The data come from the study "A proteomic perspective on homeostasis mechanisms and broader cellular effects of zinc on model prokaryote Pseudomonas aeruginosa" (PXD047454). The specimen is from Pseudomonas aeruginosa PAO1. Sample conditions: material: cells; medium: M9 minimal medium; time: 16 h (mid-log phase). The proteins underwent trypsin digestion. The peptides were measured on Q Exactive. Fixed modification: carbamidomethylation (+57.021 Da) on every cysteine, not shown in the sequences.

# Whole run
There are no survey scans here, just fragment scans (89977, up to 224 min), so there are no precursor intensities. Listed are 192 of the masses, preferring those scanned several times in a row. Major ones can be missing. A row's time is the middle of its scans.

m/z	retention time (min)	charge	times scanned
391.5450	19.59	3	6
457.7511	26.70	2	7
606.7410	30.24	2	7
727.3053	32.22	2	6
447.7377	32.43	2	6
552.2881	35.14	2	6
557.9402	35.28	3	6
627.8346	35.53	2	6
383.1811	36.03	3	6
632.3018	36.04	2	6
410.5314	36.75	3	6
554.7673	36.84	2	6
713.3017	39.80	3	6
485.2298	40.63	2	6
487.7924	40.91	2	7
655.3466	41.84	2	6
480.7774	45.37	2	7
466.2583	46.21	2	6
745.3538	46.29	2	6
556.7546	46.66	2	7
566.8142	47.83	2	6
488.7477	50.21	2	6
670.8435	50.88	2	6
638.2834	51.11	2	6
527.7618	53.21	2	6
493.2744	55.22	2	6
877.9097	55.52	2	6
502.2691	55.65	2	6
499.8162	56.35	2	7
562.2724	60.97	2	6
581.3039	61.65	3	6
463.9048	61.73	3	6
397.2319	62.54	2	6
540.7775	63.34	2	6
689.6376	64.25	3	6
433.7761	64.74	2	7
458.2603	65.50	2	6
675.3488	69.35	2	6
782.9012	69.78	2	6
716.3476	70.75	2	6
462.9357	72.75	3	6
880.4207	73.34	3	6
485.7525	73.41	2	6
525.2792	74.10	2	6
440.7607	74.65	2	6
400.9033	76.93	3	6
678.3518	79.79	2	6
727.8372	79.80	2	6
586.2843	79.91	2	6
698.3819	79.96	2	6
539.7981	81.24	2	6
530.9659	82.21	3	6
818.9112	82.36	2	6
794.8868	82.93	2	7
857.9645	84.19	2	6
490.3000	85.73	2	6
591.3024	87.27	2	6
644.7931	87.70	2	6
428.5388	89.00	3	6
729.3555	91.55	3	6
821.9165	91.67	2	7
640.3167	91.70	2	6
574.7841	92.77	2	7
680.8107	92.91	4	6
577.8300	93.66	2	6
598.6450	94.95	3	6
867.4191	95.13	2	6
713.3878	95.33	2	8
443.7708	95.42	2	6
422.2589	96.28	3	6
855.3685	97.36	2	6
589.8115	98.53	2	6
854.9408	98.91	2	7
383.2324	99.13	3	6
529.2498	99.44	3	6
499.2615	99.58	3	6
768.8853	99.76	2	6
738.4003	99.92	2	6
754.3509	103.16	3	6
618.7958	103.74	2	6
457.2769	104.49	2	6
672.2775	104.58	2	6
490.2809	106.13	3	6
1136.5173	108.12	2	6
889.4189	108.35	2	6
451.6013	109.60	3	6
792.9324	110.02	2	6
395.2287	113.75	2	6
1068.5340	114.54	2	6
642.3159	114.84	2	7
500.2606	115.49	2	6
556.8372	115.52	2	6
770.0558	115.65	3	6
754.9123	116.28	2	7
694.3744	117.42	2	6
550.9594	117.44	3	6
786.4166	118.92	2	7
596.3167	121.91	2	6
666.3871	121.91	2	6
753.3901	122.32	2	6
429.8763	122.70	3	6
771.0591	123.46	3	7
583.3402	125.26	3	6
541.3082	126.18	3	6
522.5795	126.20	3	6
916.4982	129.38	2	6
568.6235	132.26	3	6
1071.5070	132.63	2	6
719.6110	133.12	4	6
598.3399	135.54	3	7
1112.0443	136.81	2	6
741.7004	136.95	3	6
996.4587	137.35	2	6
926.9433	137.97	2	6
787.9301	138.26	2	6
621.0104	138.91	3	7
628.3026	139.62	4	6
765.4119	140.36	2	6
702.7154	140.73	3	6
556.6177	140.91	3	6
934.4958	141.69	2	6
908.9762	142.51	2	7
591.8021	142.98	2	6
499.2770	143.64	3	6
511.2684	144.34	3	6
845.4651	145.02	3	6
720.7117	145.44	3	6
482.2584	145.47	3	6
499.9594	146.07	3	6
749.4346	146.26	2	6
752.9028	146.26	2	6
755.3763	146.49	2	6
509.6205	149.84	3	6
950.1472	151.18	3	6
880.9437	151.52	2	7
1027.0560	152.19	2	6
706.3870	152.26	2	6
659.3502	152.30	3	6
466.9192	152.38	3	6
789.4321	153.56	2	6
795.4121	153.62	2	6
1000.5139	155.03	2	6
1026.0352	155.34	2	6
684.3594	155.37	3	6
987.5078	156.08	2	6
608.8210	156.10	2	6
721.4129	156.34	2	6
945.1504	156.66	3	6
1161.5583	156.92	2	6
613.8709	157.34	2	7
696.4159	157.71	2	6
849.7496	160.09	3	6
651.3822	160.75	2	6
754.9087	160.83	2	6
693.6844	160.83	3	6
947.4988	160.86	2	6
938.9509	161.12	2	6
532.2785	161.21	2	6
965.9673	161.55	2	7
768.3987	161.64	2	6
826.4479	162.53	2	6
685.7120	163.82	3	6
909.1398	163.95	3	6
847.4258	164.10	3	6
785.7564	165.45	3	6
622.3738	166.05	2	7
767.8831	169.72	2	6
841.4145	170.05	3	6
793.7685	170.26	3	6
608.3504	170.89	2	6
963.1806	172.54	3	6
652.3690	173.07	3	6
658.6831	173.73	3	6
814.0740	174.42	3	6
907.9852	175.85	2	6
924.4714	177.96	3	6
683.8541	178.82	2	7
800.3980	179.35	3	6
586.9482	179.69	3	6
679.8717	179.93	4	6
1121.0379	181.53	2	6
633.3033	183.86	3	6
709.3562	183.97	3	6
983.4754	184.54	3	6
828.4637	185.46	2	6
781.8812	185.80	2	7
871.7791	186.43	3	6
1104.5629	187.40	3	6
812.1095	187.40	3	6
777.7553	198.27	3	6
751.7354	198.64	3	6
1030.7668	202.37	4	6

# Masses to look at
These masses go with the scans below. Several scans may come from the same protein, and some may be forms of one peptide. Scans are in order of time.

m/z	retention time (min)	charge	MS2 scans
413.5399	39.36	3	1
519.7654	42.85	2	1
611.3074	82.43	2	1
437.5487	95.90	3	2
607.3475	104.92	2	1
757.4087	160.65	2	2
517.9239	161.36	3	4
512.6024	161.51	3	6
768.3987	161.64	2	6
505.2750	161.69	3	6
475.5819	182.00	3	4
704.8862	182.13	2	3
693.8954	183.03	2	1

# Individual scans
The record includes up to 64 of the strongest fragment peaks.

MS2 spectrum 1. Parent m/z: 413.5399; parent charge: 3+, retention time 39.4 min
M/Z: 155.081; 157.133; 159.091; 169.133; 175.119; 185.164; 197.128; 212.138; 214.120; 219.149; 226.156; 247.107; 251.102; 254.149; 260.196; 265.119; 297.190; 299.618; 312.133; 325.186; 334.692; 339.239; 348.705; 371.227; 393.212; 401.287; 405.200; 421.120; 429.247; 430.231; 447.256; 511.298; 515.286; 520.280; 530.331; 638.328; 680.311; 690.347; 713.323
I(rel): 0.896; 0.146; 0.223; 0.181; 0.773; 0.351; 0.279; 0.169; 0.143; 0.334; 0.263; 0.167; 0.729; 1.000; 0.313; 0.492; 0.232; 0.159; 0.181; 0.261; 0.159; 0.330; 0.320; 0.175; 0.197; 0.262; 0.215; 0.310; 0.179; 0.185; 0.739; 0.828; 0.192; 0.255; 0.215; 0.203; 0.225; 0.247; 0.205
Matched peaks: none made
Putative IDs: unassigned

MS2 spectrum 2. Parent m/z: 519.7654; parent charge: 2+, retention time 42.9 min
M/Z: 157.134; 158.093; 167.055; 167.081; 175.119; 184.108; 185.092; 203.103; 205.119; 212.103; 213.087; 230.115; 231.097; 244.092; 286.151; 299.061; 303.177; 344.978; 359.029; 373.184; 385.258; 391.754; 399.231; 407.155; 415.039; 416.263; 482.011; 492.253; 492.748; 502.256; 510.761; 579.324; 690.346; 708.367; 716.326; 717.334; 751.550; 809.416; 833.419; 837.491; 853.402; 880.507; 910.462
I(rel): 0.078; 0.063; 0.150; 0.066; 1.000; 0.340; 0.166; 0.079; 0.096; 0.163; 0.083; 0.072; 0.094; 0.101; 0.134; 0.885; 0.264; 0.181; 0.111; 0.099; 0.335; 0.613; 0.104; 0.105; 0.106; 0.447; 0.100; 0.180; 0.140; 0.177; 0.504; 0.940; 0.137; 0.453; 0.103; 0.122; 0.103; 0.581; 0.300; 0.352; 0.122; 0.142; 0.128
Matched peaks:
| m/z | ion |
|---|---|
| 175.12 | y1 |
| 303.18 | y2 |
| 416.26 | y3 |
| 579.32 | y4 |
| 708.37 | y5 |
| 809.42 | y6 |
| 910.46 | y7 |
| 230.12 | b2 |
| 158.09 | y1-NH3 |
| 286.15 | y2-NH3 |
| 399.23 | y3-NH3 |
| 212.10 | b2-H2O |
| 213.09 | b2-NH3 |
| 510.76 | precursor-H2O^2 |
| 185.09 | int(TT-H2O) |
| 203.10 | int(TT) |
| 231.10 | int(TE) |
Putative IDs:
#1 QTTEYLQR (confidence 99%)
Source protein: AAA family protein disaggregase ClpG (clpG, A0A643J3J3)

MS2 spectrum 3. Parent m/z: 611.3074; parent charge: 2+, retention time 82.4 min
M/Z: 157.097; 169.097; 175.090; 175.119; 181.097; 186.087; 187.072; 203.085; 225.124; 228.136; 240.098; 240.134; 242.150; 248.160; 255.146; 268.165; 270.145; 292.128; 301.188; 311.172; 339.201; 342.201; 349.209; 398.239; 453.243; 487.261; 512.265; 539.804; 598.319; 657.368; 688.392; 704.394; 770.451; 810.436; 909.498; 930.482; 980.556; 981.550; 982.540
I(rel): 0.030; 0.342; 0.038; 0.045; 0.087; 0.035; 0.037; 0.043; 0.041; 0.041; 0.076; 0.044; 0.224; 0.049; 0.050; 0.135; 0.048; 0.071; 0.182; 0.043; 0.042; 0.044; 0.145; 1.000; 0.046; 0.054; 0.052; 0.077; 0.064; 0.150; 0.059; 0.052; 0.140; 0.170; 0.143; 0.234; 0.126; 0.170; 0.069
Matched peaks:
| m/z | ion |
|---|---|
| 175.12 | y1 |
| 487.26 | y5 |
| 657.37 | y7 |
| 770.45 | y8 |
| 930.48 | y9 |
| 292.13 | b2 |
| 255.15 | y2-NH3 |
Putative IDs:
#1 YQCLGLGSAPR (confidence 99%)
Source protein: histidine kinase (roxS, Q9HVS7)
Likely co-fragmented peptide: AAPAVANLYTTK/2 at m/z 610.34, with b3 240.13, y2 248.16, b4 311.17, y3 349.21, y7 810.44, y8 909.50

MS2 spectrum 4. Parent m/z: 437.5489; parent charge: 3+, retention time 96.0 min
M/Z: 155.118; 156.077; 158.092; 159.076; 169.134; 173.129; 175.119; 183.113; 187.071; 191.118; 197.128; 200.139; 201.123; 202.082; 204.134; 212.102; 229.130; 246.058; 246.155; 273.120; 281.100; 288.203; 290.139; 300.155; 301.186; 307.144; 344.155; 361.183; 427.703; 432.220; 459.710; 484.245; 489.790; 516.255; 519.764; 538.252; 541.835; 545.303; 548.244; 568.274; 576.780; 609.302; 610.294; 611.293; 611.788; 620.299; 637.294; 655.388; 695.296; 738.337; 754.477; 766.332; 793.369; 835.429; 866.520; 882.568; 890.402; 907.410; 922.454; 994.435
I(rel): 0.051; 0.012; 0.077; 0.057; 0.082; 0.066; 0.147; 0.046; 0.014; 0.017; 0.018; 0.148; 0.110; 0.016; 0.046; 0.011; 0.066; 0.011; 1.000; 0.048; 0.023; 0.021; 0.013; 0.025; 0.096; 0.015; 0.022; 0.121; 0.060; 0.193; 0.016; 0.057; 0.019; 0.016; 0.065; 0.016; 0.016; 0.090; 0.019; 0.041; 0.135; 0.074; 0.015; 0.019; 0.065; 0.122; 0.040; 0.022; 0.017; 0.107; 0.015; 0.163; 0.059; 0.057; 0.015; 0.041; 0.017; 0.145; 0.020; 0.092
Matched peaks: none made
Putative IDs: no reliable match

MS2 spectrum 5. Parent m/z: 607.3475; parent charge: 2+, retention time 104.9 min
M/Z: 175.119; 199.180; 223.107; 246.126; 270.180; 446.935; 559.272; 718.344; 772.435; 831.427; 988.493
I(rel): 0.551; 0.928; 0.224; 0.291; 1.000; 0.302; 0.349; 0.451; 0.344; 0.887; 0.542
Matched peaks:
| m/z | ion |
|---|---|
| 175.12 | y1 |
| 718.34 | y7 |
| 831.43 | y8 |
| 270.18 | b3 |
Putative IDs:
#1 VGLILSGANVDR (confidence 90%)
Source protein: Tryptophan synthase beta chain-like PALP domain-containing protein (PA0851, Q9I590)

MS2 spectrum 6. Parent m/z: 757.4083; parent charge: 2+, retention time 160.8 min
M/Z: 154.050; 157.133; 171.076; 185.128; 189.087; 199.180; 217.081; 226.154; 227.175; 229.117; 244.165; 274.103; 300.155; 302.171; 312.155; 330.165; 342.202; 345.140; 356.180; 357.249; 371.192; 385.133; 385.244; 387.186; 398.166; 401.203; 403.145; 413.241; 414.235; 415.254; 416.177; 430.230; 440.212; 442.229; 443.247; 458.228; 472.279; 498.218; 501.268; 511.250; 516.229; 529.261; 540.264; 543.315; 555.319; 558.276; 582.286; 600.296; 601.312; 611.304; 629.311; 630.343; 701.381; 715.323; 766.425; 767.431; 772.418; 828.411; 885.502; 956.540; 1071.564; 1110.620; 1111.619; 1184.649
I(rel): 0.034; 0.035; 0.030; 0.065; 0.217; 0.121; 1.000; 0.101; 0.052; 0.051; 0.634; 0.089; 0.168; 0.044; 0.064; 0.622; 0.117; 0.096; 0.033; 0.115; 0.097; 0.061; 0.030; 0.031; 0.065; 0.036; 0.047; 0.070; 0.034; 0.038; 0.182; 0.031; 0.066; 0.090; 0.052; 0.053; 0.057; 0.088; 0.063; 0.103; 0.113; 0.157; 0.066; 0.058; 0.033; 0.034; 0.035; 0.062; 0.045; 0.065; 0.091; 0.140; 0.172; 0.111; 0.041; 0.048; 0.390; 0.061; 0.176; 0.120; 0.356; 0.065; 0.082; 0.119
Matched peaks:
| m/z | ion |
|---|---|
| 244.17 | y2 |
| 357.25 | y3 |
| 472.28 | y4 |
| 543.32 | y5 |
| 630.34 | y6 |
| 701.38 | y7 |
| 772.42 | y8 |
| 885.50 | y9 |
| 956.54 | y10 |
| 1071.56 | y11 |
| 1184.65 | y12 |
| 217.08 | b2 |
| 330.17 | b3 |
| 443.25 | b4 |
| 558.28 | b5 |
| 629.31 | b6 |
| 226.15 | y2-H2O |
| 312.16 | b3-H2O |
| 540.26 | b5-H2O |
| 611.30 | b6-H2O |
| 189.09 | a2 |
| 302.17 | a3 |
| 415.25 | a4 |
| 157.13 | int(AI-CO) |
| 185.13 | int(AI) |
| 199.18 | int(LI-CO) |
| 227.18 | int(LI) |
| 229.12 | int(ID) |
| 274.10 | int(SAD) |
| 300.16 | int(IDA) |
| 342.20 | int(LID) |
| 345.14 | int(ASAD) |
| 371.19 | int(DAIA) |
| 387.19 | int(SADI) |
| 413.24 | int(LIDA) |
Putative IDs:
#1 SELIDAIAASADIPK (confidence 99%)
Source protein: DNA-binding protein HU-beta (hupB, P05384)

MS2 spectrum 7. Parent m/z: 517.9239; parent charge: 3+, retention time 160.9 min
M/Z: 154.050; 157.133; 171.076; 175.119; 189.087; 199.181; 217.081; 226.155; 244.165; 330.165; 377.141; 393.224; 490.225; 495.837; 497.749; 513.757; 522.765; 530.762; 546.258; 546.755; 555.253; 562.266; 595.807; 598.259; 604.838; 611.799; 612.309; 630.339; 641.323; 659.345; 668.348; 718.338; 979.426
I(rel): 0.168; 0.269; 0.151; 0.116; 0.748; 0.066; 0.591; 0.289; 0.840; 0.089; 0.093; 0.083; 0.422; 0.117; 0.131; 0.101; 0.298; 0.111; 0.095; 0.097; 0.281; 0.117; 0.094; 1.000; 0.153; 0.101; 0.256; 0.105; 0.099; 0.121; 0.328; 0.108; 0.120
Matched peaks:
| m/z | ion |
|---|---|
| 244.17 | y2 |
| 497.75 | y10^2 |
| 555.25 | y11^2 |
| 611.80 | y12^2 |
| 668.35 | y13^2 |
| 217.08 | b2 |
| 330.17 | b3 |
| 226.16 | y2-H2O |
| 546.26 | y11-H2O^2 |
| 546.76 | y11-NH3^2 |
| 659.35 | y13-H2O^2 |
| 189.09 | a2 |
Putative IDs:
#1 SELIDAIAASADIPK plus a calcium ion in place of two protons (+37.947 Da), site not determined (confidence 40%)
Source protein: DNA-binding protein HU-beta (hupB, P05384), if the peptide is right

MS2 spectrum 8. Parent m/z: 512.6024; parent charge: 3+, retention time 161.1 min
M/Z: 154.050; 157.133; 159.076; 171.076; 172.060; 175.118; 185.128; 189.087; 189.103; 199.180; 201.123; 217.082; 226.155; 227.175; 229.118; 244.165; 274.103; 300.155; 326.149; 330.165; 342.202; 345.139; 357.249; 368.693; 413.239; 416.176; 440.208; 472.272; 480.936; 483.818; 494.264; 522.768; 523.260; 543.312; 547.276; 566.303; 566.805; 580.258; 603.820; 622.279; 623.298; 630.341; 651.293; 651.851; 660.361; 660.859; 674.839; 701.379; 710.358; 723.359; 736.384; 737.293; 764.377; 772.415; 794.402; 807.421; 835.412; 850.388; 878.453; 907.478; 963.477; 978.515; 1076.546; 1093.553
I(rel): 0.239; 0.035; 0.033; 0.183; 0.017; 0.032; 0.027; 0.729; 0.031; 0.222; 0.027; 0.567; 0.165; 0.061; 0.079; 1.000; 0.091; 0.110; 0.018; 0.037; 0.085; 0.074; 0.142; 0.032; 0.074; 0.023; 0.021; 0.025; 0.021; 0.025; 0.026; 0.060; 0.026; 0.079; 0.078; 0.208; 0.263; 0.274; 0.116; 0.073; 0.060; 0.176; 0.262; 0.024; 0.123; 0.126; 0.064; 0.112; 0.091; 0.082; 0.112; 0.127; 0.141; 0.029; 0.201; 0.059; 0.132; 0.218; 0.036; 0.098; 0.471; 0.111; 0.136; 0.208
Compared with scan 6, this peptide measures about 21.98 Da heavier. The peaks in common include scan 6's b3, y2, y3, y4, y5, y6, y7 and y8. Moved by the same mass: scan 6's b5 to 580.26, b6 to 651.29, y11 to 1093.55.
Matched peaks:
| m/z | ion |
|---|---|
| 244.17 | y2 |
| 357.25 | y3 |
| 472.27 | y4 |
| 543.31 | y5 |
| 630.34 | y6 |
| 701.38 | y7 |
| 772.42 | y8 |
| 1093.55 | y11 |
| 547.28 | y11^2 |
| 603.82 | y12^2 |
| 660.36 | y13^2 |
| 217.08 | b2 |
| 330.17 | b3 |
| 580.26 | b5 |
| 651.29 | b6 |
| 764.38 | b7 |
| 835.41 | b8 |
| 226.16 | y2-H2O |
| 651.85 | y13-NH3^2 |
| 189.09 | a2 |
| 623.30 | a6 |
| 736.38 | a7 |
| 807.42 | a8 |
| 157.13 | int(AI-CO) |
| 159.08 | int(AS) |
| 185.13 | int(AI) |
| 199.18 | int(LI-CO) |
| 201.12 | int(DI-CO) |
| 227.18 | int(LI) |
| 229.12 | int(DI) |
| 274.10 | int(SAD) |
| 300.16 | int(ADI) |
| 345.14 | int(ASAD) |
| 660.86 | y13^2 13C |
Putative IDs:
#1 SELIDAIAASADIPK with a sodium ion in place of a proton (+21.982 Da); the site is not settled (confidence 90%)
Source protein: DNA-binding protein HU-beta (hupB, P05384)

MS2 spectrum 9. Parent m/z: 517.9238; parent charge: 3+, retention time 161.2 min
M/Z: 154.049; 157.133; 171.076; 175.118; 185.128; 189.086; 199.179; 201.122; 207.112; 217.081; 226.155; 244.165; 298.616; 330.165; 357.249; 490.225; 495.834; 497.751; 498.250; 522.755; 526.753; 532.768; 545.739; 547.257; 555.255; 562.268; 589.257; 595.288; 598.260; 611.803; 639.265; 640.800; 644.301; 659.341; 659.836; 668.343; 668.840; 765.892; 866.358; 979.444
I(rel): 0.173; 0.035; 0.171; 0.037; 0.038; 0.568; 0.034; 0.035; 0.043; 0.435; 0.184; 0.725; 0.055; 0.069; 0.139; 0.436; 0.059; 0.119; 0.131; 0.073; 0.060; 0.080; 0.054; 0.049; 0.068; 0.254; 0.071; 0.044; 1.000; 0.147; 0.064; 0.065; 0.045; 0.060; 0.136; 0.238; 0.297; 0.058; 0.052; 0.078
Matched peaks:
| m/z | ion |
|---|---|
| 244.17 | y2 |
| 357.25 | y3 |
| 497.75 | y10^2 |
| 555.26 | y11^2 |
| 611.80 | y12^2 |
| 668.34 | y13^2 |
| 217.08 | b2 |
| 330.17 | b3 |
| 226.16 | y2-H2O |
| 659.34 | y13-H2O^2 |
| 659.84 | y13-NH3^2 |
| 189.09 | a2 |
| 157.13 | int(AI-CO) |
| 185.13 | int(AI) |
| 498.25 | y10^2 13C |
| 668.84 | y13^2 13C |
Putative IDs:
#1 SELIDAIAASADIPK, carrying a calcium ion in place of two protons (+37.947 Da) at an undetermined site (confidence 40%)
Source protein: DNA-binding protein HU-beta (hupB, P05384), if the peptide is right

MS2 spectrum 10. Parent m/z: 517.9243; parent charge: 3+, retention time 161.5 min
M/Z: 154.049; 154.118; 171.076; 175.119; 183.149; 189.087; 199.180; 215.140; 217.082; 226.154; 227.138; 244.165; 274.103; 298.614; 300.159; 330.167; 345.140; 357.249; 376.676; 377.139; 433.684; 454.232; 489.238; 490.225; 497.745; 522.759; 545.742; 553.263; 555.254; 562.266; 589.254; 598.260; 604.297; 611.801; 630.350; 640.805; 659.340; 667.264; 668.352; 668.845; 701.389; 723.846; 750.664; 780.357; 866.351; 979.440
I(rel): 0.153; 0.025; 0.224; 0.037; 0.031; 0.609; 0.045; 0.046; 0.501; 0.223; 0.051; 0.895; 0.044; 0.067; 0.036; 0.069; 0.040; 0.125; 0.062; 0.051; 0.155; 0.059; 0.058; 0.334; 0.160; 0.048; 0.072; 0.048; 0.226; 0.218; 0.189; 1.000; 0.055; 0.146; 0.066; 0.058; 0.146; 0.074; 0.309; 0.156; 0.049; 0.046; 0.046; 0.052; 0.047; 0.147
Compared with scan 6, this peptide measures about 37.95 Da heavier. The peaks in common include scan 6's b2, b3, y2, y3, y6 and y7. Moved by the same mass: scan 6's b6 to 667.26.
Matched peaks:
| m/z | ion |
|---|---|
| 244.17 | y2 |
| 357.25 | y3 |
| 630.35 | y6 |
| 701.39 | y7 |
| 555.25 | y11^2 |
| 611.80 | y12^2 |
| 668.35 | y13^2 |
| 217.08 | b2 |
| 330.17 | b3 |
| 667.26 | b6 |
| 780.36 | b7 |
| 226.15 | y2-H2O |
| 227.14 | y2-NH3 |
| 659.34 | y13-H2O^2 |
| 189.09 | a2 |
| 274.10 | int(SAD) |
| 300.16 | int(ADI) |
| 345.14 | int(ASAD) |
Putative IDs:
#1 SELIDAIAASADIPK with a calcium ion in place of two protons (+37.947 Da) (unlocalised) (confidence 90%)
Source protein: DNA-binding protein HU-beta (hupB, P05384)

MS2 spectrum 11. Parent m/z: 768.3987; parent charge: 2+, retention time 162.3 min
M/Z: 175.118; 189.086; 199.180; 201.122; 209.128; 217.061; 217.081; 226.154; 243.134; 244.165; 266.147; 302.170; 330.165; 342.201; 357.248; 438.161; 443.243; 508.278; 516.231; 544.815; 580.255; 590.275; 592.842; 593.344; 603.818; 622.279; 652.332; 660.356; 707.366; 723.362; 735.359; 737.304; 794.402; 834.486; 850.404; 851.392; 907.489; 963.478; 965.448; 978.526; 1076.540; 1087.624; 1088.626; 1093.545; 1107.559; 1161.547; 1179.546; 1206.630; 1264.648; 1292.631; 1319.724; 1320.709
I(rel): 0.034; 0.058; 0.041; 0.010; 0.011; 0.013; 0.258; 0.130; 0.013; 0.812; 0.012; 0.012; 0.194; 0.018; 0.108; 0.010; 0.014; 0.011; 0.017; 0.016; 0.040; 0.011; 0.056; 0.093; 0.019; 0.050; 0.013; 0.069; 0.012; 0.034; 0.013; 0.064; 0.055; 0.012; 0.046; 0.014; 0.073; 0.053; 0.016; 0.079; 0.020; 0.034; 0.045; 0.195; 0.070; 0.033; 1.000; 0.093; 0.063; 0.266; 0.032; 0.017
The same neutral mass as scan 8, at another charge. A modification may sit on another residue here, which would move the fragments between the two sites. Recurring here: that scan's b2, b3, y2, y3, y11, y12^2 and y13^2.
Matched peaks:
| m/z | ion |
|---|---|
| 244.17 | y2 |
| 357.25 | y3 |
| 652.33 | y6 |
| 723.36 | y7 |
| 794.40 | y8 |
| 907.49 | y9 |
| 978.53 | y10 |
| 1093.55 | y11 |
| 1206.63 | y12 |
| 603.82 | y12^2 |
| 1319.72 | y13 |
| 660.36 | y13^2 |
| 217.08 | b2 |
| 330.17 | b3 |
| 1179.55 | b12 |
| 1292.63 | b13 |
| 226.15 | y2-H2O |
| 1161.55 | b12-H2O |
| 189.09 | a2 |
| 302.17 | a3 |
| 243.13 | int(EL) |
| 342.20 | int(LID) |
Putative IDs:
#1 SELIDAIAASADIPK with a sodium ion in place of a proton (+21.982 Da); the site is not settled (confidence 90%)
Source protein: DNA-binding protein HU-beta (hupB, P05384)

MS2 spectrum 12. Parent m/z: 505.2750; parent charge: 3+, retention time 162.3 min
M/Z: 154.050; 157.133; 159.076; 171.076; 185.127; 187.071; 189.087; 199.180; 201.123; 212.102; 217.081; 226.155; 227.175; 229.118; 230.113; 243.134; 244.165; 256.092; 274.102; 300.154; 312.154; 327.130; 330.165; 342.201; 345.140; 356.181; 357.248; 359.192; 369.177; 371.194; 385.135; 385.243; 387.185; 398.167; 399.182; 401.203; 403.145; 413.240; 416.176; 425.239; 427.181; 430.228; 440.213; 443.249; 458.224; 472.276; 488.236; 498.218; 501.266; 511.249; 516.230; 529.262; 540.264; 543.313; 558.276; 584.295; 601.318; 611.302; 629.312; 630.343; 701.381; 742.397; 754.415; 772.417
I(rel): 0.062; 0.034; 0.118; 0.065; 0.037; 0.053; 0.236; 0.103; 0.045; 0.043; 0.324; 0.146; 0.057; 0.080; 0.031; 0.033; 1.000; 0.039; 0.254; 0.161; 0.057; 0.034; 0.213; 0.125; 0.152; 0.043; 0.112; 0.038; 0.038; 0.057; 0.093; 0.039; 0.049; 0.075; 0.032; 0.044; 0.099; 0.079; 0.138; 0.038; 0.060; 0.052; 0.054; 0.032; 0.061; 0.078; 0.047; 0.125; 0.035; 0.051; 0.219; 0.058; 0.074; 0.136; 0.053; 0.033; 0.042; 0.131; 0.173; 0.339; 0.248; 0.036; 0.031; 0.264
The same neutral mass as scan 6, at another charge, but 2 min later. The peaks in common include that scan's b6, y2, y3, y4, y5, y6, y7 and y8.
Matched peaks:
| m/z | ion |
|---|---|
| 244.17 | y2 |
| 357.25 | y3 |
| 472.28 | y4 |
| 543.31 | y5 |
| 630.34 | y6 |
| 701.38 | y7 |
| 772.42 | y8 |
| 217.08 | b2 |
| 330.17 | b3 |
| 443.25 | b4 |
| 558.28 | b5 |
| 629.31 | b6 |
| 742.40 | b7 |
| 226.16 | y2-H2O |
| 754.42 | y8-H2O |
| 312.15 | b3-H2O |
| 425.24 | b4-H2O |
| 540.26 | b5-H2O |
| 611.30 | b6-H2O |
| 189.09 | a2 |
| 601.32 | a6 |
| 157.13 | int(AI-CO) |
| 159.08 | int(AS) |
| 185.13 | int(AI) |
| 187.07 | int(DA) |
| 199.18 | int(LI-CO) |
| 201.12 | int(ID-CO) |
| 212.10 | int(AAS-H2O) |
| 227.18 | int(LI) |
| 229.12 | int(ID) |
| 230.11 | int(AAS) |
| 243.13 | int(EL) |
| 256.09 | int(SAD-H2O) |
| 274.10 | int(SAD) |
| 300.15 | int(IDA) |
| 342.20 | int(LID) |
| 345.14 | int(ASAD) |
| 371.19 | int(DAIA) |
| 387.19 | int(SADI) |
| 413.24 | int(LIDA) |
Putative IDs:
#1 SELIDAIAASADIPK (confidence 99%)
Source protein: DNA-binding protein HU-beta (hupB, P05384)

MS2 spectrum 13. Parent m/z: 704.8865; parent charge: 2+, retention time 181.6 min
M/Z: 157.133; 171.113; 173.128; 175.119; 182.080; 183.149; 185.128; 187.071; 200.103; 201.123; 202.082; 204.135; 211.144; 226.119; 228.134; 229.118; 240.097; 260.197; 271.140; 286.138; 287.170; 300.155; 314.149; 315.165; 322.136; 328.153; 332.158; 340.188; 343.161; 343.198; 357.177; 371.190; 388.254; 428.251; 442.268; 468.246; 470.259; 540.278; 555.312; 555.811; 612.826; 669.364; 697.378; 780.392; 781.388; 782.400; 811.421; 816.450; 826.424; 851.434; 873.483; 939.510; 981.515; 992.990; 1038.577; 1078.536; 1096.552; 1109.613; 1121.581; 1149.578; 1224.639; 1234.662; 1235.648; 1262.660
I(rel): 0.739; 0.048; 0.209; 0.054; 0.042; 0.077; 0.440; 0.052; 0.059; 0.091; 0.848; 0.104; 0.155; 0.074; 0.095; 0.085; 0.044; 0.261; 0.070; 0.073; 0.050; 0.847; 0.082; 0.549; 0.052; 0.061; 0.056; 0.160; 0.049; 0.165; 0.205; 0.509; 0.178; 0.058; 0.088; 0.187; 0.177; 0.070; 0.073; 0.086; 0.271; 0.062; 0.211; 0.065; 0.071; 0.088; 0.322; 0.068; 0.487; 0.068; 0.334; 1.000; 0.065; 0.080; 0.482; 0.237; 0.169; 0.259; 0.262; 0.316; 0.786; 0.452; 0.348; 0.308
Matched peaks:
| m/z | ion |
|---|---|
| 260.20 | y2 |
| 388.25 | y4 |
| 826.42 | y8 |
| 939.51 | y9 |
| 1038.58 | y10 |
| 1109.61 | y11 |
| 555.31 | y11^2 |
| 1224.64 | y12 |
| 612.83 | y12^2 |
| 669.36 | y13^2 |
| 185.13 | b2 |
| 300.16 | b3 |
| 371.19 | b4 |
| 470.26 | b5 |
| 1078.54 | b11 |
| 1149.58 | b12 |
| 1262.66 | b13 |
| 157.13 | a2 |
| 343.20 | a4 |
| 442.27 | a5 |
| 1121.58 | a12 |
| 1234.66 | a13 |
| 171.11 | int(AV) |
| 173.13 | int(VT-CO) |
| 187.07 | int(DA) |
| 201.12 | int(VT) |
| 229.12 | int(LD) |
| 286.14 | int(DAV) |
| 555.81 | y11^2 13C |
Putative IDs:
#1 ALDAVIESVTGALK with a sodium ion in place of a proton (+21.982 Da) (unlocalised) (confidence 90%)
Source protein: DNA-binding protein HU-beta (hupB, P05384)

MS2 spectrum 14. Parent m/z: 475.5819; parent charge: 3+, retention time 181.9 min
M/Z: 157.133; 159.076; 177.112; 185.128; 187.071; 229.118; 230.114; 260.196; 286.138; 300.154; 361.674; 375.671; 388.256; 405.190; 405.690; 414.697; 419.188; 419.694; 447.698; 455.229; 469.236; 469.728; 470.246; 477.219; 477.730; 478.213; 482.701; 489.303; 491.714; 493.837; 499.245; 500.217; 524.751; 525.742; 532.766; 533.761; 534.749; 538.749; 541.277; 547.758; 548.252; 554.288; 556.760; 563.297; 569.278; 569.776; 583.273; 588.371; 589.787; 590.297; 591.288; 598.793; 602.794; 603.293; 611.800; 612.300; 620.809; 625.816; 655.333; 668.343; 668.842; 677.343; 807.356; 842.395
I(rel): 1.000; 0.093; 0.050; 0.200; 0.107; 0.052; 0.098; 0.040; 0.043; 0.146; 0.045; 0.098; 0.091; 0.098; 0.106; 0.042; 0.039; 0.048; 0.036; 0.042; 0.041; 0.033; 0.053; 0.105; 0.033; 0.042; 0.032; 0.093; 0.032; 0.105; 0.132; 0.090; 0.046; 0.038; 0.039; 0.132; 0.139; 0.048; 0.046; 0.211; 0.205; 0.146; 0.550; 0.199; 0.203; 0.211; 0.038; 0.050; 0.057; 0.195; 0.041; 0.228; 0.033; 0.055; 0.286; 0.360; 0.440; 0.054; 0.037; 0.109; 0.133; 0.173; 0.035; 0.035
Compared with scan 13, this peptide measures about 15.97 Da heavier. The peaks in common include that scan's b2, b3, y2 and y4. Shifted by that mass, divided by the ion's charge: that scan's y8 to 842.40, y11^2 to 563.30, y12^2 to 620.81, y13^2 to 677.34.
Matched peaks:
| m/z | ion |
|---|---|
| 260.20 | y2 |
| 388.26 | y4 |
| 489.30 | y5 |
| 588.37 | y6 |
| 842.40 | y8 |
| 563.30 | y11^2 |
| 620.81 | y12^2 |
| 677.34 | y13^2 |
| 185.13 | b2 |
| 300.15 | b3 |
| 469.24 | y9-H2O^2 |
| 469.73 | y9-NH3^2 |
| 554.29 | y11-H2O^2 |
| 611.80 | y12-H2O^2 |
| 612.30 | y12-NH3^2 |
| 668.34 | y13-H2O^2 |
| 668.84 | y13-NH3^2 |
| 157.13 | a2 |
| 159.08 | int(TG) |
| 187.07 | int(DA) |
| 229.12 | int(LD) |
| 230.11 | int(TGA) |
| 286.14 | int(DAV) |
Putative IDs:
#1 ALDAVIESVTGALK plus a calcium ion in place of two protons (+37.947 Da), site not determined (confidence 90%)
Source protein: DNA-binding protein HU-beta (hupB, P05384)

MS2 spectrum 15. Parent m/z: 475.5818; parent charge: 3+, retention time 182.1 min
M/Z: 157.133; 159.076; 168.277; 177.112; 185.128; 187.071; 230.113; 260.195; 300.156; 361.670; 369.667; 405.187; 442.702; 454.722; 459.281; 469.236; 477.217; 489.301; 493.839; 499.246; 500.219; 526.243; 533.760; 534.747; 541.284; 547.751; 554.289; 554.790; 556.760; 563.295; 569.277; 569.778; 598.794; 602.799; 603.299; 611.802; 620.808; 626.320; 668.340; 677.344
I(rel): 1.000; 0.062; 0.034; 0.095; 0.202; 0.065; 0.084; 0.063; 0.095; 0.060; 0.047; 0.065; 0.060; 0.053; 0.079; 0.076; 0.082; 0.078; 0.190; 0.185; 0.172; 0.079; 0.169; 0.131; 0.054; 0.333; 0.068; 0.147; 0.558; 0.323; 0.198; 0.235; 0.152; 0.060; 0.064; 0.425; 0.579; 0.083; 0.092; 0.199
Same neutral mass and time as scan 14, whose b2, b3, y2, y5, y11^2, y12^2 and y13^2 are here too. So it is probably the same peptide, although on its own this scan gives no match.
Matched peaks: none made
Putative IDs: no reliable match

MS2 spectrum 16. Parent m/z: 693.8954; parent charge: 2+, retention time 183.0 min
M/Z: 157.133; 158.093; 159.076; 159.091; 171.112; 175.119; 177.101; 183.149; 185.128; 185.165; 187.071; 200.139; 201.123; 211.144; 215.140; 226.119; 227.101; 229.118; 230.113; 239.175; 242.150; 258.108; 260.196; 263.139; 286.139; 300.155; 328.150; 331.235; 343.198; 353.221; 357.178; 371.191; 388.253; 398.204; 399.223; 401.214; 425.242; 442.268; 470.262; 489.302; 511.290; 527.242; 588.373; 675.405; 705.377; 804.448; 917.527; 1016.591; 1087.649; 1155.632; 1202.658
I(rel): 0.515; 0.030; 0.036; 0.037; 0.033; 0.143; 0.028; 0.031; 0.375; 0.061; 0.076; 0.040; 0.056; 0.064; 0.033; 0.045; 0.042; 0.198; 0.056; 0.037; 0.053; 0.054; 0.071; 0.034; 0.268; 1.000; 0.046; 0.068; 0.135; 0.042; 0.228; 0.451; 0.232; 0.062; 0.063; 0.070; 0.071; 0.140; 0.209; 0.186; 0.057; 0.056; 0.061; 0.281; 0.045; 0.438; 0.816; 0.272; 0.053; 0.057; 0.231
Against scan 13, the neutral mass is about 21.98 Da lighter. Recurring here: scan 13's b2, b3, b4, b5, y2 and y4. Shifted by that mass: that scan's y8 to 804.45, y9 to 917.53, y10 to 1016.59, y11 to 1087.65, y12 to 1202.66.
Matched peaks:
| m/z | ion |
|---|---|
| 260.20 | y2 |
| 331.24 | y3 |
| 388.25 | y4 |
| 489.30 | y5 |
| 588.37 | y6 |
| 675.41 | y7 |
| 804.45 | y8 |
| 917.53 | y9 |
| 1016.59 | y10 |
| 1087.65 | y11 |
| 1202.66 | y12 |
| 185.13 | b2 |
| 300.16 | b3 |
| 371.19 | b4 |
| 470.26 | b5 |
| 157.13 | a2 |
| 343.20 | a4 |
| 442.27 | a5 |
| 159.08 | int(TG) |
| 171.11 | int(AV) |
| 187.07 | int(DA) |
| 201.12 | int(VT) |
| 229.12 | int(LD) |
| 230.11 | int(TGA) |
| 242.15 | int(GAL) |
| 286.14 | int(DAV) |
| 399.22 | int(LDAV) |
Putative IDs:
#1 ALDAVIESVTGALK (confidence 99%)
Source protein: DNA-binding protein HU-beta (hupB, P05384)

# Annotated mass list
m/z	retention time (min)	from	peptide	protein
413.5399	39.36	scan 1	unknown	-
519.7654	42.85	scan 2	QTTEYLQR	clpG
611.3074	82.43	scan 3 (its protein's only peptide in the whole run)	YQCLGLGSAPR	roxS (rests on one peptide)
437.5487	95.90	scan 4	unknown	-
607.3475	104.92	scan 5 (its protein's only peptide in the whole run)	VGLILSGANVDR	Tryptophan synthase beta chain-like PALP domain-containing protein (Q9I590) (rests on one peptide)
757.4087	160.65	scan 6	SELIDAIAASADIPK	hupB
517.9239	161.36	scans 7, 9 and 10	SELIDAIAASADIPK with a calcium ion in place of two protons (+37.947 Da) (unlocalised)	hupB
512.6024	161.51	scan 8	SELIDAIAASADIPK and a sodium ion in place of a proton (+21.982 Da), position not fixed by the fragments	hupB
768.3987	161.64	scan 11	SELIDAIAASADIPK and a sodium ion in place of a proton (+21.982 Da), position not fixed by the fragments	hupB
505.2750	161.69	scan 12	SELIDAIAASADIPK	hupB
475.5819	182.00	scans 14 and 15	ALDAVIESVTGALK and a calcium ion in place of two protons (+37.947 Da), position not fixed by the fragments	hupB
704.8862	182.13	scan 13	ALDAVIESVTGALK plus a sodium ion in place of a proton (+21.982 Da), site not determined	hupB
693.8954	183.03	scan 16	ALDAVIESVTGALK	hupB

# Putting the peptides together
- Scans 6, 8, 10, 11, 12, 13, 14 and 16: 2 peptides of DNA-binding protein HU-beta (hupB, P05384). These scans cover residues 4-18 and 24-37 of its 90 residues. Scans 7 and 9 may belong here too.